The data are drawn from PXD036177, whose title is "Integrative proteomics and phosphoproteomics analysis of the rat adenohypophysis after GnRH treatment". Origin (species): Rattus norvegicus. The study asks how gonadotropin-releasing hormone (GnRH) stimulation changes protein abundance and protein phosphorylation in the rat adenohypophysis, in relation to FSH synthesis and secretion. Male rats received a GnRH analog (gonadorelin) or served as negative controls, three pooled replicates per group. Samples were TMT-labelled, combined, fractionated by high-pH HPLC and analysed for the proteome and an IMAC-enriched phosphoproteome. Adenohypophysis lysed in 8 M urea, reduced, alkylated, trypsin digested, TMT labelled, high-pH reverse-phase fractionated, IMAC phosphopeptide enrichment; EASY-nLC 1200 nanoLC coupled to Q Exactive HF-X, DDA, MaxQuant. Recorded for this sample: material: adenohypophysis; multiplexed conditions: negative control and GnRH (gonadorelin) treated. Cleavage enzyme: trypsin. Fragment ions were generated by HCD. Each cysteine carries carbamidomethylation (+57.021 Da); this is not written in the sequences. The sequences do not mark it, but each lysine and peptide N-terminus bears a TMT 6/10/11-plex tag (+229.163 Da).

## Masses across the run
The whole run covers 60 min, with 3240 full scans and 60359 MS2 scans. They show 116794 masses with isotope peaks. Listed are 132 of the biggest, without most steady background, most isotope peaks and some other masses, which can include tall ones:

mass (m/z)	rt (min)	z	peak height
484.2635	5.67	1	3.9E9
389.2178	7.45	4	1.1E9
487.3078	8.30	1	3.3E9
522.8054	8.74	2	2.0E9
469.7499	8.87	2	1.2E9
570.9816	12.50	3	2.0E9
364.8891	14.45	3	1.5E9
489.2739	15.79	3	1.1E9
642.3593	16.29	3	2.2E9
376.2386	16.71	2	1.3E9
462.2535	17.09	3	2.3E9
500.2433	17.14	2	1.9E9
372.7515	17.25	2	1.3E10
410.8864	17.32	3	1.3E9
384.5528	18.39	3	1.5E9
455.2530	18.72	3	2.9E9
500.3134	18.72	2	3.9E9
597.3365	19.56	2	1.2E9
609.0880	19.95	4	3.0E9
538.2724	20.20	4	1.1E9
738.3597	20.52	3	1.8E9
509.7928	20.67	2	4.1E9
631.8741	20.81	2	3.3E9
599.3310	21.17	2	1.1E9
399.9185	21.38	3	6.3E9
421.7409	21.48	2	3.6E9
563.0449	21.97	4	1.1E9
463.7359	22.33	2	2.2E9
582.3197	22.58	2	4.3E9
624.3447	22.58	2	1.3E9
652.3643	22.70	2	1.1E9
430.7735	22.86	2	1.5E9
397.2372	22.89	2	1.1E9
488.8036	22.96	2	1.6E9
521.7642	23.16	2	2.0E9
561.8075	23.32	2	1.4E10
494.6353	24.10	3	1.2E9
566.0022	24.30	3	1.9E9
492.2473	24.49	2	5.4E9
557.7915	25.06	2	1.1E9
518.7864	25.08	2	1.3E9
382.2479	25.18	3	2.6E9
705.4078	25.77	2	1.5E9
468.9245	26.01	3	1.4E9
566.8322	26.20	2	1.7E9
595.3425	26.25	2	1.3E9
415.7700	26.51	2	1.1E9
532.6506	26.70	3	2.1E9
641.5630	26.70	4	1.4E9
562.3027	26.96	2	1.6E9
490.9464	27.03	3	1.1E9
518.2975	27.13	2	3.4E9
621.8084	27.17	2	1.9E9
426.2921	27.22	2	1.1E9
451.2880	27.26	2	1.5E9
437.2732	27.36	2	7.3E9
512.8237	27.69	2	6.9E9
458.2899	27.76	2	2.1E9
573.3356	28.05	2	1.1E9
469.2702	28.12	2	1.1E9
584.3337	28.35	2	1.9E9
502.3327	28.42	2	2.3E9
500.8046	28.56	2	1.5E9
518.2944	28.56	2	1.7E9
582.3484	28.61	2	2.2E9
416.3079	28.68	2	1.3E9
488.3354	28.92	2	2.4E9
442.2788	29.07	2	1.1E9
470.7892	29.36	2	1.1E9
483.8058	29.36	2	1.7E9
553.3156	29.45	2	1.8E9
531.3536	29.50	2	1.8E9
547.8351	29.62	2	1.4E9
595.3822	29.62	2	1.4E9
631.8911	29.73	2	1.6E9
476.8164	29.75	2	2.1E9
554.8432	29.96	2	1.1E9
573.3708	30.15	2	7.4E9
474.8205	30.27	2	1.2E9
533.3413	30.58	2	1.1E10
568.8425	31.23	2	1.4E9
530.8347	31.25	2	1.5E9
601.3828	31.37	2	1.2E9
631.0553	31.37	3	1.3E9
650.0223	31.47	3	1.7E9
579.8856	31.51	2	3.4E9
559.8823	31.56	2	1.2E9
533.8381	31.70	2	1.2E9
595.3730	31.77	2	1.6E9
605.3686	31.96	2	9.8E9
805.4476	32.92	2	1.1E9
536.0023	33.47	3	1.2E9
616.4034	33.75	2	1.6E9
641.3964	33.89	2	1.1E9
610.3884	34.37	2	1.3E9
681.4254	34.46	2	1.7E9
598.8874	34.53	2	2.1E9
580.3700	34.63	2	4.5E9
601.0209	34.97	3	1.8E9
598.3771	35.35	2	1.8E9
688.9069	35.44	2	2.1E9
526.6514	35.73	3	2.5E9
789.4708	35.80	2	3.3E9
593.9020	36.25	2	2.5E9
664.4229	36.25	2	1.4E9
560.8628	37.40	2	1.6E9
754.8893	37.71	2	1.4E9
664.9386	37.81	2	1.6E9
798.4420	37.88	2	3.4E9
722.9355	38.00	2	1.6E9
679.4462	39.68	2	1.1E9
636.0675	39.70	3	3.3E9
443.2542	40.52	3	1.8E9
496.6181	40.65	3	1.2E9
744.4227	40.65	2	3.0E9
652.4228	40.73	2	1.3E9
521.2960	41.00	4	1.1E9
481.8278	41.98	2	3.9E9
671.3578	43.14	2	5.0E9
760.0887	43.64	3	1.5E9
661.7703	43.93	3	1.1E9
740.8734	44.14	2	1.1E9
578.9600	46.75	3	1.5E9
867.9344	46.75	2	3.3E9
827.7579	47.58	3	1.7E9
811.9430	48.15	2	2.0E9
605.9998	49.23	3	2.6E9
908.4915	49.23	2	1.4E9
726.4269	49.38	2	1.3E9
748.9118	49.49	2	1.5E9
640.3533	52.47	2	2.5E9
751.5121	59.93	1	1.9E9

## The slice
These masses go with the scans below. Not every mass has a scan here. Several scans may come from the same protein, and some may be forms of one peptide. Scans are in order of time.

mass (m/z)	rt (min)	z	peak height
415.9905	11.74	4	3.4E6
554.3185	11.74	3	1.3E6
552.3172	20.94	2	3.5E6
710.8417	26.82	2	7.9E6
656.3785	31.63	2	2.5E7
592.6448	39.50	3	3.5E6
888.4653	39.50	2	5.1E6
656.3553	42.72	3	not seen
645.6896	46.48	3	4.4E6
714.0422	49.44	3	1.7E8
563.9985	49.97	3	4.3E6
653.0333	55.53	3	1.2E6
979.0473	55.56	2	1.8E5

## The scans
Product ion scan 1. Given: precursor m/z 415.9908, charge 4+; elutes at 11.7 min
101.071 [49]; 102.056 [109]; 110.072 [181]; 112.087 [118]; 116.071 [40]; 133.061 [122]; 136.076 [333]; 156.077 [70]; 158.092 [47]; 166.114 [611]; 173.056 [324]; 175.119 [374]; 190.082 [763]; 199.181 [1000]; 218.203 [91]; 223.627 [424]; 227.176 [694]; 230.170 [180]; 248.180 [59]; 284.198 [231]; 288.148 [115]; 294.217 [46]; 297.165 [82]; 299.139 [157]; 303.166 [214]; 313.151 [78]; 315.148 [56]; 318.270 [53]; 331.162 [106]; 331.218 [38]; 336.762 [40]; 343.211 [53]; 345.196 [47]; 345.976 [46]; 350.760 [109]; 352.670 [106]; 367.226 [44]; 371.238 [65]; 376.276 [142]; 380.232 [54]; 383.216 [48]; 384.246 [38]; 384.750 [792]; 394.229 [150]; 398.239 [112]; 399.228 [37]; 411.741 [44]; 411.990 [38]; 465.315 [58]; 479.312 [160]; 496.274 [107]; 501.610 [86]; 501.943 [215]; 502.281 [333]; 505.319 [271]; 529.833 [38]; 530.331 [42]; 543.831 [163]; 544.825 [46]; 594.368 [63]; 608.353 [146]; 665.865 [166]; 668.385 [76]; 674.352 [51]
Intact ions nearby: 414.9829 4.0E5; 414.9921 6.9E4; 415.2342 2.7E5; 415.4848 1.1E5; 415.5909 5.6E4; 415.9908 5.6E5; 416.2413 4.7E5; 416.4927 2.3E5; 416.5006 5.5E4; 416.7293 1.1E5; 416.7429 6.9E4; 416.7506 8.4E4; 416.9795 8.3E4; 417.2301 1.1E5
Assigned peaks: 101.07 imm(Q), 102.06 imm(E), 112.09 imm(R-NH3), 158.09 y1-NH3, 166.11 y2++, 175.12 y1, 223.63 y3++, 230.17 intact tag, 288.15 y4++, 294.22 b1++, 331.22 y2, 350.76 b2++, 352.67 y5++, 479.31 b4++, 543.83 b5++, 608.35 b6++, 665.87 b7++
Best match: KLQEEEDRR
How sure: 99%
Not ruled out: none
Protein: Ubiquitin carboxyl-terminal hydrolase (Mindy2, A0ABK0M6W4)

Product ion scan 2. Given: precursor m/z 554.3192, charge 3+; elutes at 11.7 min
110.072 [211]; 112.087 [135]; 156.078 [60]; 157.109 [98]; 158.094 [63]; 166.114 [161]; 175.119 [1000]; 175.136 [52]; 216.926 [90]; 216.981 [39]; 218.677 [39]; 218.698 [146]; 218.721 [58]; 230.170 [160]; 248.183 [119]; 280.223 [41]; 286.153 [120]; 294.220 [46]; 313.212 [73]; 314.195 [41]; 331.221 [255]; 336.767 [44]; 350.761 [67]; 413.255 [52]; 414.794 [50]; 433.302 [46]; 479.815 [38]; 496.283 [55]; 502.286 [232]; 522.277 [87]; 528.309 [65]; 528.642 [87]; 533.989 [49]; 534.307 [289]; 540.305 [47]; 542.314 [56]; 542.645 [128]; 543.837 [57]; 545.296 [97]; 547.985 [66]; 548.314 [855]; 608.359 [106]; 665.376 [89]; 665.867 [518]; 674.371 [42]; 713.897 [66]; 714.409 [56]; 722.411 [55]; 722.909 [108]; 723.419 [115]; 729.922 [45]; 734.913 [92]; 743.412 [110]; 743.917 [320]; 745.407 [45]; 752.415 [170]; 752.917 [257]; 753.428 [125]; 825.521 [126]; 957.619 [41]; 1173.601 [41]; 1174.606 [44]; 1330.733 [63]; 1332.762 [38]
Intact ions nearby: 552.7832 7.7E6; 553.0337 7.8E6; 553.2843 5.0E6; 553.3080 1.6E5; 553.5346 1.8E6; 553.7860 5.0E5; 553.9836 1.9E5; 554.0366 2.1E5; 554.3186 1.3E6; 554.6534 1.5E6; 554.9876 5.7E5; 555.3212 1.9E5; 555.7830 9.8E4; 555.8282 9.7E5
The same neutral mass as scan 1, at another charge and at about the same time. Recurring here: scan 1's b1++, b2++, b5++, b6++, b7++, y1, y2 and y2++.
Assigned peaks: 112.09 imm(R-NH3), 157.11 y1-H2O, 158.09 y1-NH3, 166.11 y2++, 175.12 y1, 230.17 intact tag, 294.22 b1++, 313.21 y2-H2O, 314.20 y2-NH3, 331.22 y2, 350.76 b2++, 414.79 b3++, 543.84 b5++, 548.31 prec-H2O+++, 608.36 b6++, 665.87 b7++, 734.91 b8-H2O++, 743.92 b8++, 957.62 b4, 1330.73 b7
Best match: KLQEEEDRR
How sure: 99%
Not ruled out: none
Protein: Ubiquitin carboxyl-terminal hydrolase (Mindy2, A0ABK0M6W4)

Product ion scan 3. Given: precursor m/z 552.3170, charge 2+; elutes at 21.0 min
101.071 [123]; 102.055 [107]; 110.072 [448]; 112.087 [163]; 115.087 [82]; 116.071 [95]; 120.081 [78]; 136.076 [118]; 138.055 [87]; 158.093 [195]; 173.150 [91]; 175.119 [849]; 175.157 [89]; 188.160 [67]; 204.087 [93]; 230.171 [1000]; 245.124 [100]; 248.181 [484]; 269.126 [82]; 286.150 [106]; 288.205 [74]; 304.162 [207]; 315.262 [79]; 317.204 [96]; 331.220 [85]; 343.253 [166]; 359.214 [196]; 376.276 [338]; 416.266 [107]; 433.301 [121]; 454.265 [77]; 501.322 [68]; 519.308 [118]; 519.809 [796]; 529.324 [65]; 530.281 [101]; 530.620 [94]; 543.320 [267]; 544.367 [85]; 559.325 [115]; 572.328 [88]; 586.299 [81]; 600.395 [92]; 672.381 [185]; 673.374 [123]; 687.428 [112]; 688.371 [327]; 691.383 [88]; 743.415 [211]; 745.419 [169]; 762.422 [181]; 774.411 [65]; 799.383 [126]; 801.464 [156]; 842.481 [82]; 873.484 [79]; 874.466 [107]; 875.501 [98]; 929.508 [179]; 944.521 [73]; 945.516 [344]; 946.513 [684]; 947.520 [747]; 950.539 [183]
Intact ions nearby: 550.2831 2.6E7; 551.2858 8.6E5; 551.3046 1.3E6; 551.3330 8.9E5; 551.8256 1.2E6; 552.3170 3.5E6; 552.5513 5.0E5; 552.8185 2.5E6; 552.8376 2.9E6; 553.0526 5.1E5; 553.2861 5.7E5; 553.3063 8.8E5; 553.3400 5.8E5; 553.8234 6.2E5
Assigned peaks: 101.07 imm(Q), 102.06 imm(E), 112.09 imm(R-NH3), 158.09 y1-NH3, 175.12 y1, 230.17 intact tag, 286.15 y2-NH3, 331.22 a1, 359.21 b1, 416.27 y3, 543.32 prec-H2O++, 559.33 b3, 688.37 b4, 745.42 y6, 801.46 b5, 929.51 b6
Best match: EISEIQR
How sure: 90%
Not ruled out: none
Protein: Ubiquitin carboxyl-terminal hydrolase (Mindy2, A0ABK0M6W4)

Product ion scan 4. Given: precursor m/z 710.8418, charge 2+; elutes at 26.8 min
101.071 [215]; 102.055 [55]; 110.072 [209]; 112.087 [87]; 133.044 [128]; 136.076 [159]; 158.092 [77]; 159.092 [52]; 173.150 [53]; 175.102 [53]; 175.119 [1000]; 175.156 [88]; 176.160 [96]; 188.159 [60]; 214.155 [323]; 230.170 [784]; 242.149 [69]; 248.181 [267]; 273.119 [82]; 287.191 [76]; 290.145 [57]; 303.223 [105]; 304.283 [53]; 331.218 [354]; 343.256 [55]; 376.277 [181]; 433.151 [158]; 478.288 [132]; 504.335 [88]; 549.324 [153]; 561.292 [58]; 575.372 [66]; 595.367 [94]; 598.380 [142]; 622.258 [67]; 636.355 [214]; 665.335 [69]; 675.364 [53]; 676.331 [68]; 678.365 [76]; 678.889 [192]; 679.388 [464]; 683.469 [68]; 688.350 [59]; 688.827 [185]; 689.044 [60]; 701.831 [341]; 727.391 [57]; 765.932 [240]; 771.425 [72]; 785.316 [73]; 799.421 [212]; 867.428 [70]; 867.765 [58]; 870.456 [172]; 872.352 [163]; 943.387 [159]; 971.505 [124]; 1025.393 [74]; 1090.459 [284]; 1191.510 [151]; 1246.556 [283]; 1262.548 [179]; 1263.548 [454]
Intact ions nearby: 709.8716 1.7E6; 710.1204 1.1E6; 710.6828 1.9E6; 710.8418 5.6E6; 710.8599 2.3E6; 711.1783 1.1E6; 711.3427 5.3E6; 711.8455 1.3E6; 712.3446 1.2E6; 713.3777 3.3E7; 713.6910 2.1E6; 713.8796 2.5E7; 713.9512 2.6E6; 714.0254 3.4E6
Assigned peaks: 112.09 imm(R-NH3), 133.04 imm(C(cam)), 136.08 imm(Y), 158.09 y1-NH3, 175.12 y1, 230.17 intact tag, 273.12 y2-NH3, 290.15 y2, 303.22 a1, 331.22 b1, 433.15 y3-NH3, 478.29 b2, 549.32 b3, 622.26 y5, 636.36 b4, 701.83 prec-H2O++, 771.43 a5, 785.32 y6, 799.42 b5, 870.46 b6, 872.35 y7, 943.39 y8, 971.51 b7, 1090.46 y9, 1246.56 b9
Best match: TFASYATCDR
How sure: 99%
Not ruled out: none
Protein: NAD(+) hydrolase SARM1 (Sarm1, D3ZUM2)

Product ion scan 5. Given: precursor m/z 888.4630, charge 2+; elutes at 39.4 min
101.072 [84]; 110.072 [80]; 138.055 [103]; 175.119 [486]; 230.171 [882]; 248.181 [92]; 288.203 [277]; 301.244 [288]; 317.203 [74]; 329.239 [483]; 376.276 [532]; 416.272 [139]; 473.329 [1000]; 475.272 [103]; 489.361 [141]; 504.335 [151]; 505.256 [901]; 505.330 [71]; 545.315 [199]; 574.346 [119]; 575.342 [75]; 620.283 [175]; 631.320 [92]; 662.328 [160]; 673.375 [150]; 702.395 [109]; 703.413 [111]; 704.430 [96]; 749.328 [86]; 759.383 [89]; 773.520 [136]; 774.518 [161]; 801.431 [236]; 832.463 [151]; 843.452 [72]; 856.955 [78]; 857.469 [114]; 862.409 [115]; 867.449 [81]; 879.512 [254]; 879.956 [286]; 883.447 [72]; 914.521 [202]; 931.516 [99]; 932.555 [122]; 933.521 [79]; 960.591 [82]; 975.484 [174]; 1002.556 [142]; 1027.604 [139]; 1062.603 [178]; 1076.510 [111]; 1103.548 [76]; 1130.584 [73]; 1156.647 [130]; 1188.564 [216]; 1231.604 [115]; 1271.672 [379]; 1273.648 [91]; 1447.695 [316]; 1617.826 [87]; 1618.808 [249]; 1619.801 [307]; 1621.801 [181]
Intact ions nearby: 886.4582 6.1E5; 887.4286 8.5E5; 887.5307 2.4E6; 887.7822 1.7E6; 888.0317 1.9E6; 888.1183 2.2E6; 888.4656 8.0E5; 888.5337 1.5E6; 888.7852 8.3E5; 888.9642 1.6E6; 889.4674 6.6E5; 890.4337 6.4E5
Assigned peaks: 101.07 imm(Q), 175.12 y1, 230.17 intact tag, 288.20 y2, 301.24 a1, 329.24 b1, 416.27 b2, 505.26 y4, 545.32 b3, 620.28 y5, 673.38 b4, 749.33 y6, 801.43 b5, 862.41 y7, 879.96 prec-NH3++, 914.52 b6, 975.48 y8, 1027.60 b7, 1103.55 y9, 1156.65 b8, 1231.60 y10, 1271.67 b9, 1447.70 y12
Best match: VSEQQLLEDCGIR
How sure: 99%
Not ruled out: none
Protein: NAD(+) hydrolase SARM1 (Sarm1, D3ZUM2)

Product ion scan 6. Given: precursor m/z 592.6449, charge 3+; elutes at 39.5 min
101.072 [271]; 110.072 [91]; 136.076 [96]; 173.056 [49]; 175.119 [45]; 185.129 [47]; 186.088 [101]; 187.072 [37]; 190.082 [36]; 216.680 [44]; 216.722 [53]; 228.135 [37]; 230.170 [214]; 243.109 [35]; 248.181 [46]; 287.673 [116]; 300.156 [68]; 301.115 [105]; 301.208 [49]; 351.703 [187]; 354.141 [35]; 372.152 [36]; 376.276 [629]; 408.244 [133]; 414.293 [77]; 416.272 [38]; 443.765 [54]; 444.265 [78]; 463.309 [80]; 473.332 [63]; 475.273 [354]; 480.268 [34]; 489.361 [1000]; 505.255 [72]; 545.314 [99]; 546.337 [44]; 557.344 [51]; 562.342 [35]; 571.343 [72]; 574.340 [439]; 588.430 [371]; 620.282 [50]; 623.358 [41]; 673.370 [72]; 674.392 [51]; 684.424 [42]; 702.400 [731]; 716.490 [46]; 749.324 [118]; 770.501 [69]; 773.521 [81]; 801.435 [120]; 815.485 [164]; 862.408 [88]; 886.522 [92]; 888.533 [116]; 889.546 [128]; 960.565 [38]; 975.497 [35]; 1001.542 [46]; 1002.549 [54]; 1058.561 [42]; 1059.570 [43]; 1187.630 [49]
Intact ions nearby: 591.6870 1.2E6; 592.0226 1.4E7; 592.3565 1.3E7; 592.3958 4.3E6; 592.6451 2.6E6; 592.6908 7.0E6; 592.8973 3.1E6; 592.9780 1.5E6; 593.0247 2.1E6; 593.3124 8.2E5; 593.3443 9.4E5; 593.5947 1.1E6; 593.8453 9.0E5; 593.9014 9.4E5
The same neutral mass as scan 5, at another charge and at about the same time. Recurring here: that scan's b4, b5, y1, y4, y5, y6, y7 and y8.
Assigned peaks: 101.07 imm(Q), 175.12 y1, 230.17 intact tag, 416.27 b2, 505.26 y4, 545.31 b3, 620.28 y5, 673.37 b4, 749.32 y6, 801.44 b5, 862.41 y7, 975.50 y8
Best match: VSEQQLLEDCGIR
How sure: 90%
Not ruled out: none
Protein: NAD(+) hydrolase SARM1 (Sarm1, D3ZUM2)

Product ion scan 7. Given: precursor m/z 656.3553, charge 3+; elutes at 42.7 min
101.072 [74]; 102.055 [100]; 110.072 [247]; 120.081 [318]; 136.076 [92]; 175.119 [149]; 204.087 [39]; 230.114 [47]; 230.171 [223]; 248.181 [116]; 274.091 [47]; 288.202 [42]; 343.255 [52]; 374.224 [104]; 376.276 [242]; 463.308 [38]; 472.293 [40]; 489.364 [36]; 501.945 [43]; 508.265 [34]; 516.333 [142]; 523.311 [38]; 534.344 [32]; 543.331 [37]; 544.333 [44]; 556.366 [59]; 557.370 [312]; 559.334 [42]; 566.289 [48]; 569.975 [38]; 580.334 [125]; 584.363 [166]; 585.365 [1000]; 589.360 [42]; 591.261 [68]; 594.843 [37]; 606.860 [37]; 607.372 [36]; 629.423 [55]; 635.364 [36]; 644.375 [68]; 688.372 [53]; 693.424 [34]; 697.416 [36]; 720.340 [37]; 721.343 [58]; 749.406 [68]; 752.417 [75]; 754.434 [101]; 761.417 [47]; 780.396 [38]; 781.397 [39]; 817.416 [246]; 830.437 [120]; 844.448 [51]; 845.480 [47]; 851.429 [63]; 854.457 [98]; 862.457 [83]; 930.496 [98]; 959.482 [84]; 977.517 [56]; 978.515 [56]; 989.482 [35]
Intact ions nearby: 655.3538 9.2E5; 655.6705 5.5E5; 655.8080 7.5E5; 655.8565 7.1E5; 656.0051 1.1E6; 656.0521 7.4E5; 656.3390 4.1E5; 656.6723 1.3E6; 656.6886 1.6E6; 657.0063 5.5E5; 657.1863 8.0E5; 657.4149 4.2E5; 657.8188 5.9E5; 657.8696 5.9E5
Assigned peaks: 101.07 imm(Q), 102.06 imm(E), 230.17 intact tag, 343.26 b1, 376.28 y1, 516.33 y3-CH4SO, 523.31 y2, 559.33 b3, 580.33 y3, 629.42 y4-CH4SO, 688.37 b4, 693.42 y4, 817.42 b5, 930.50 b6
Best match: LTDEELQTDLGM[Oxidation]K
How sure: 99%
Not ruled out: none
Protein: NAD(+) hydrolase SARM1 (Sarm1, D3ZUM2)
Further peaks fit a co-eluting peptide: IEYNVEHAVDYVER [z=3] - 175.12 y1, 635.36 b3, 749.41 b4, 851.43 y7, 977.52 b6

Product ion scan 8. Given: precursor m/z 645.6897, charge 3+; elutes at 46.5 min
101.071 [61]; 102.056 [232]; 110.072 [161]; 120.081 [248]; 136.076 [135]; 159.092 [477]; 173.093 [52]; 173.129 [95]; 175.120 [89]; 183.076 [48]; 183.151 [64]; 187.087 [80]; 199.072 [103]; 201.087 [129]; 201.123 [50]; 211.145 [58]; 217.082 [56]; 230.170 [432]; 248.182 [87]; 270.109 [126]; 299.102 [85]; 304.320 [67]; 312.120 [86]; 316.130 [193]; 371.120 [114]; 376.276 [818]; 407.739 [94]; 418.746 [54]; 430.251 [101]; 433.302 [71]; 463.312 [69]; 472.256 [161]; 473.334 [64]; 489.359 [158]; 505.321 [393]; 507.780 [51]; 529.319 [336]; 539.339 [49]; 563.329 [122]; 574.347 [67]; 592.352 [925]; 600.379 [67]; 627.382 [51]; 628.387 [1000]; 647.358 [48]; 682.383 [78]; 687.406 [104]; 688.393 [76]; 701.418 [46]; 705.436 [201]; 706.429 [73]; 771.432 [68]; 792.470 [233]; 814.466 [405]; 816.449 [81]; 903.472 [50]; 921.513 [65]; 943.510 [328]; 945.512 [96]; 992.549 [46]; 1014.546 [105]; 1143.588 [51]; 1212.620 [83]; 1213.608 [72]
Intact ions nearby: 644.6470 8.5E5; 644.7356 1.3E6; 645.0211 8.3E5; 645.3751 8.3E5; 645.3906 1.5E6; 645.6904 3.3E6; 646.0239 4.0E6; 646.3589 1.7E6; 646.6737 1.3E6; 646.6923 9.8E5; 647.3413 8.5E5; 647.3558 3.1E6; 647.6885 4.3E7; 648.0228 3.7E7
Assigned peaks: 102.06 imm(E), 159.09 imm(W), 173.09 EA-CO internal, 173.13 SL-CO internal, 183.08 EA-H2O internal, 199.07 ES-H2O internal, 201.09 EA internal, 201.12 SL internal, 217.08 ES internal, 230.17 intact tag, 316.13 WE internal, 376.28 y1, 430.25 b2, 505.32 y2, 529.32 b3, 574.35 y3-H2O, 592.35 y3, 628.39 b4, 705.44 y4, 792.47 y5, 814.47 b5, 921.51 y6, 943.51 b6, 992.55 y7, 1014.55 b7, 1143.59 b8, 1212.62 b9-H2O
Best match: EAVVWEAESLSEK
How sure: 99%
Not ruled out: none
Protein: Nucleolar protein 6 (Nol6, A0A0G2QC27)

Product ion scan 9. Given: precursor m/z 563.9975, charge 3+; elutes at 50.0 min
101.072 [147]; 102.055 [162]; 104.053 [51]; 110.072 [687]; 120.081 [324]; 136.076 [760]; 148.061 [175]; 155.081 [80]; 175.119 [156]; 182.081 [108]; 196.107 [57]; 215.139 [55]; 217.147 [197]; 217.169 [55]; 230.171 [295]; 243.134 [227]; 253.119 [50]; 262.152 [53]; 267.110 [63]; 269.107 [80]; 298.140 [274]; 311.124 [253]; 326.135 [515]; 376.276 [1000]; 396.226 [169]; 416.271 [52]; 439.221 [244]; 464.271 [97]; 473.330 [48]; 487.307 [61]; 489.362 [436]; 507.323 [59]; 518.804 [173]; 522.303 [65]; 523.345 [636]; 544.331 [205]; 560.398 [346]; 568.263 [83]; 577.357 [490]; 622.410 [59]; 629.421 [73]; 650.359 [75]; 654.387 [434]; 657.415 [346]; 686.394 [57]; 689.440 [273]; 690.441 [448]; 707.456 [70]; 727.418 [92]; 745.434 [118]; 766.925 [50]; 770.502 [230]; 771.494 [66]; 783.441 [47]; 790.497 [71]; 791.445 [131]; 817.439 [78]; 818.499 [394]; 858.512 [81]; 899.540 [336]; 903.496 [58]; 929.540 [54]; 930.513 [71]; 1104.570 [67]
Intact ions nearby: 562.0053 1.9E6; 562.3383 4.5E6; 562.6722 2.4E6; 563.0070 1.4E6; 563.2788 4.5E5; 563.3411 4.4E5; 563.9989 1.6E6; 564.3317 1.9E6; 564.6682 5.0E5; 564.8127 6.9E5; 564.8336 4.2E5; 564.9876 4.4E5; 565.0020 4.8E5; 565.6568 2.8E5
Assigned peaks: 102.06 imm(E), 104.05 imm(M), 110.07 imm(H), 120.08 imm(F), 230.17 intact tag, 376.28 y1, 396.23 y4++, 416.27 b2, 487.31 b3, 518.80 b8++, 523.35 y2, 544.33 b4, 629.42 a5, 654.39 y3, 657.42 b5, 770.50 b6, 791.45 y4, 899.54 b7
Best match: SVAGILEHMFK
How sure: 99%
Not ruled out: none
Protein: NAD(+) hydrolase SARM1 (Sarm1, D3ZUM2)

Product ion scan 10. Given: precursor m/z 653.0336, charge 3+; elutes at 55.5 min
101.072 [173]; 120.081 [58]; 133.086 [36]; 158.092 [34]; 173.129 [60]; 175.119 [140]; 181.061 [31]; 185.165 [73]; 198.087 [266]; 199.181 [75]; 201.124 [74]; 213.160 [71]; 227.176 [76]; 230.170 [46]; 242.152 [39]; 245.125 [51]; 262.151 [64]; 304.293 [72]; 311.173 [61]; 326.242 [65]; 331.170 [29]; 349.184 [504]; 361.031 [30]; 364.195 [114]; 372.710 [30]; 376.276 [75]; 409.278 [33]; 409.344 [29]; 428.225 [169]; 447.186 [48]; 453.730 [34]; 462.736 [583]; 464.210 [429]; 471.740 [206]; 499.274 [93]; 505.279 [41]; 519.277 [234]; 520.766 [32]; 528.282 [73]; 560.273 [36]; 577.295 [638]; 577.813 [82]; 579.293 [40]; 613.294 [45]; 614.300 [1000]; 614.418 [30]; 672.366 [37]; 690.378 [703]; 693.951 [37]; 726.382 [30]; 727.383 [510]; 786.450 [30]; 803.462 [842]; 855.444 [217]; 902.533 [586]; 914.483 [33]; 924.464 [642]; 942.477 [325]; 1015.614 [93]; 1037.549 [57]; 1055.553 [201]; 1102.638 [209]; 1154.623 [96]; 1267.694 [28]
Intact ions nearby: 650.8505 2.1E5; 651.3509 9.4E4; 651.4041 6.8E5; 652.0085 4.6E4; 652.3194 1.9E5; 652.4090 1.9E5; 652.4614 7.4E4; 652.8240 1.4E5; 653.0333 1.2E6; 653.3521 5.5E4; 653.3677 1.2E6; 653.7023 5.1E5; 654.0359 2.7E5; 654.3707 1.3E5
Assigned peaks: 101.07 imm(Q), 158.09 y1-NH3, 173.13 SL-CO internal, 175.12 y1, 185.17 LV-CO internal, 199.18 LL-CO internal, 201.12 SL internal, 213.16 LV internal, 227.18 LL internal, 230.17 intact tag, 242.15 LQ internal, 245.13 y2-NH3, 262.15 y2, 326.24 LVL internal, 331.17 y3-H2O, 349.18 y3, 447.19 y4-NH3, 464.21 y4, 499.27 b3, 560.27 y5-NH3, 577.30 y5, 614.30 b4, 672.37 y6-H2O, 690.38 y6, 727.38 b5, 803.46 y7, 855.44 b6, 902.53 y8, 914.48 a7, 924.46 b7-H2O, 942.48 b7, 1015.61 y9, 1037.55 b8-H2O, 1055.55 b8, 1102.64 y10, 1154.62 b9
Best match: GPDDLQSLVLLLDSSR
How sure: 99%
Not ruled out: none
Protein: NAD(+) hydrolase SARM1 (Sarm1, D3ZUM2)

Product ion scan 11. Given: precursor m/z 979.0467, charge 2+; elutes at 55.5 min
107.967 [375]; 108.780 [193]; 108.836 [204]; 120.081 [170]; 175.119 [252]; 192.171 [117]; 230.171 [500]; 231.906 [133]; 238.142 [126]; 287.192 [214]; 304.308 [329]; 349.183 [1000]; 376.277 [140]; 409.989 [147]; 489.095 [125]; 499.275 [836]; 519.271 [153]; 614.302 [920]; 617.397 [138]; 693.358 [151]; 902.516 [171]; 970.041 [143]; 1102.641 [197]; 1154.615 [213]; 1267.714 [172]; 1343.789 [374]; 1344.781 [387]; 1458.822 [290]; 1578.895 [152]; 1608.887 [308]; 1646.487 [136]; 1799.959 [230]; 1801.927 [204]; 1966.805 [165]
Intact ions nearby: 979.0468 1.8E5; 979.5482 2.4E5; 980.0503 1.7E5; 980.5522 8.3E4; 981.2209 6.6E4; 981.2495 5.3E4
The same neutral mass as scan 10, in a different charge state and at about the same time. Recurring here: scan 10's b3, b4, b9, y1, y3, y8 and y10.
Assigned peaks: 175.12 y1, 230.17 intact tag, 287.19 b1, 349.18 y3, 499.28 b3, 614.30 b4, 902.52 y8, 970.04 prec-H2O++, 1102.64 y10, 1154.62 b9, 1267.71 b10, 1343.79 y12, 1344.78 y12 isotope, 1458.82 y13, 1608.89 b13
Best match: GPDDLQSLVLLLDSSR
How sure: 99%
Not ruled out: none
Protein: NAD(+) hydrolase SARM1 (Sarm1, D3ZUM2)

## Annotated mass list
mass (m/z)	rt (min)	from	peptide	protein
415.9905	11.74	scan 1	KLQEEEDRR	Mindy2
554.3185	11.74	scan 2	KLQEEEDRR	Mindy2
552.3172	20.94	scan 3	EISEIQR	Mindy2
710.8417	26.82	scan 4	TFASYATCDR	Sarm1
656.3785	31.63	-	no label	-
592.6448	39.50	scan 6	VSEQQLLEDCGIR	Sarm1
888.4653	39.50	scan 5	VSEQQLLEDCGIR	Sarm1
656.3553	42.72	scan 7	LTDEELQTDLGM[Oxidation]K	Sarm1
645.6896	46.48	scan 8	EAVVWEAESLSEK	Nol6
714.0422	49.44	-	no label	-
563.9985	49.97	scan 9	SVAGILEHMFK	Sarm1
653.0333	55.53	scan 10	GPDDLQSLVLLLDSSR	Sarm1
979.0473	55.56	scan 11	GPDDLQSLVLLLDSSR	Sarm1

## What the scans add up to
- Scans 1, 2 and 3: 2 peptides of Ubiquitin carboxyl-terminal hydrolase (Mindy2, A0ABK0M6W4). These scans cover residues 286-292 and 524-532 of its 623 residues.
- Scans 4, 5, 6, 7, 9, 10 and 11: 5 peptides of NAD(+) hydrolase SARM1 (Sarm1, D3ZUM2). These scans cover residues 183-193, 323-338, 446-458, 475-484 and 518-530 of its 724 residues.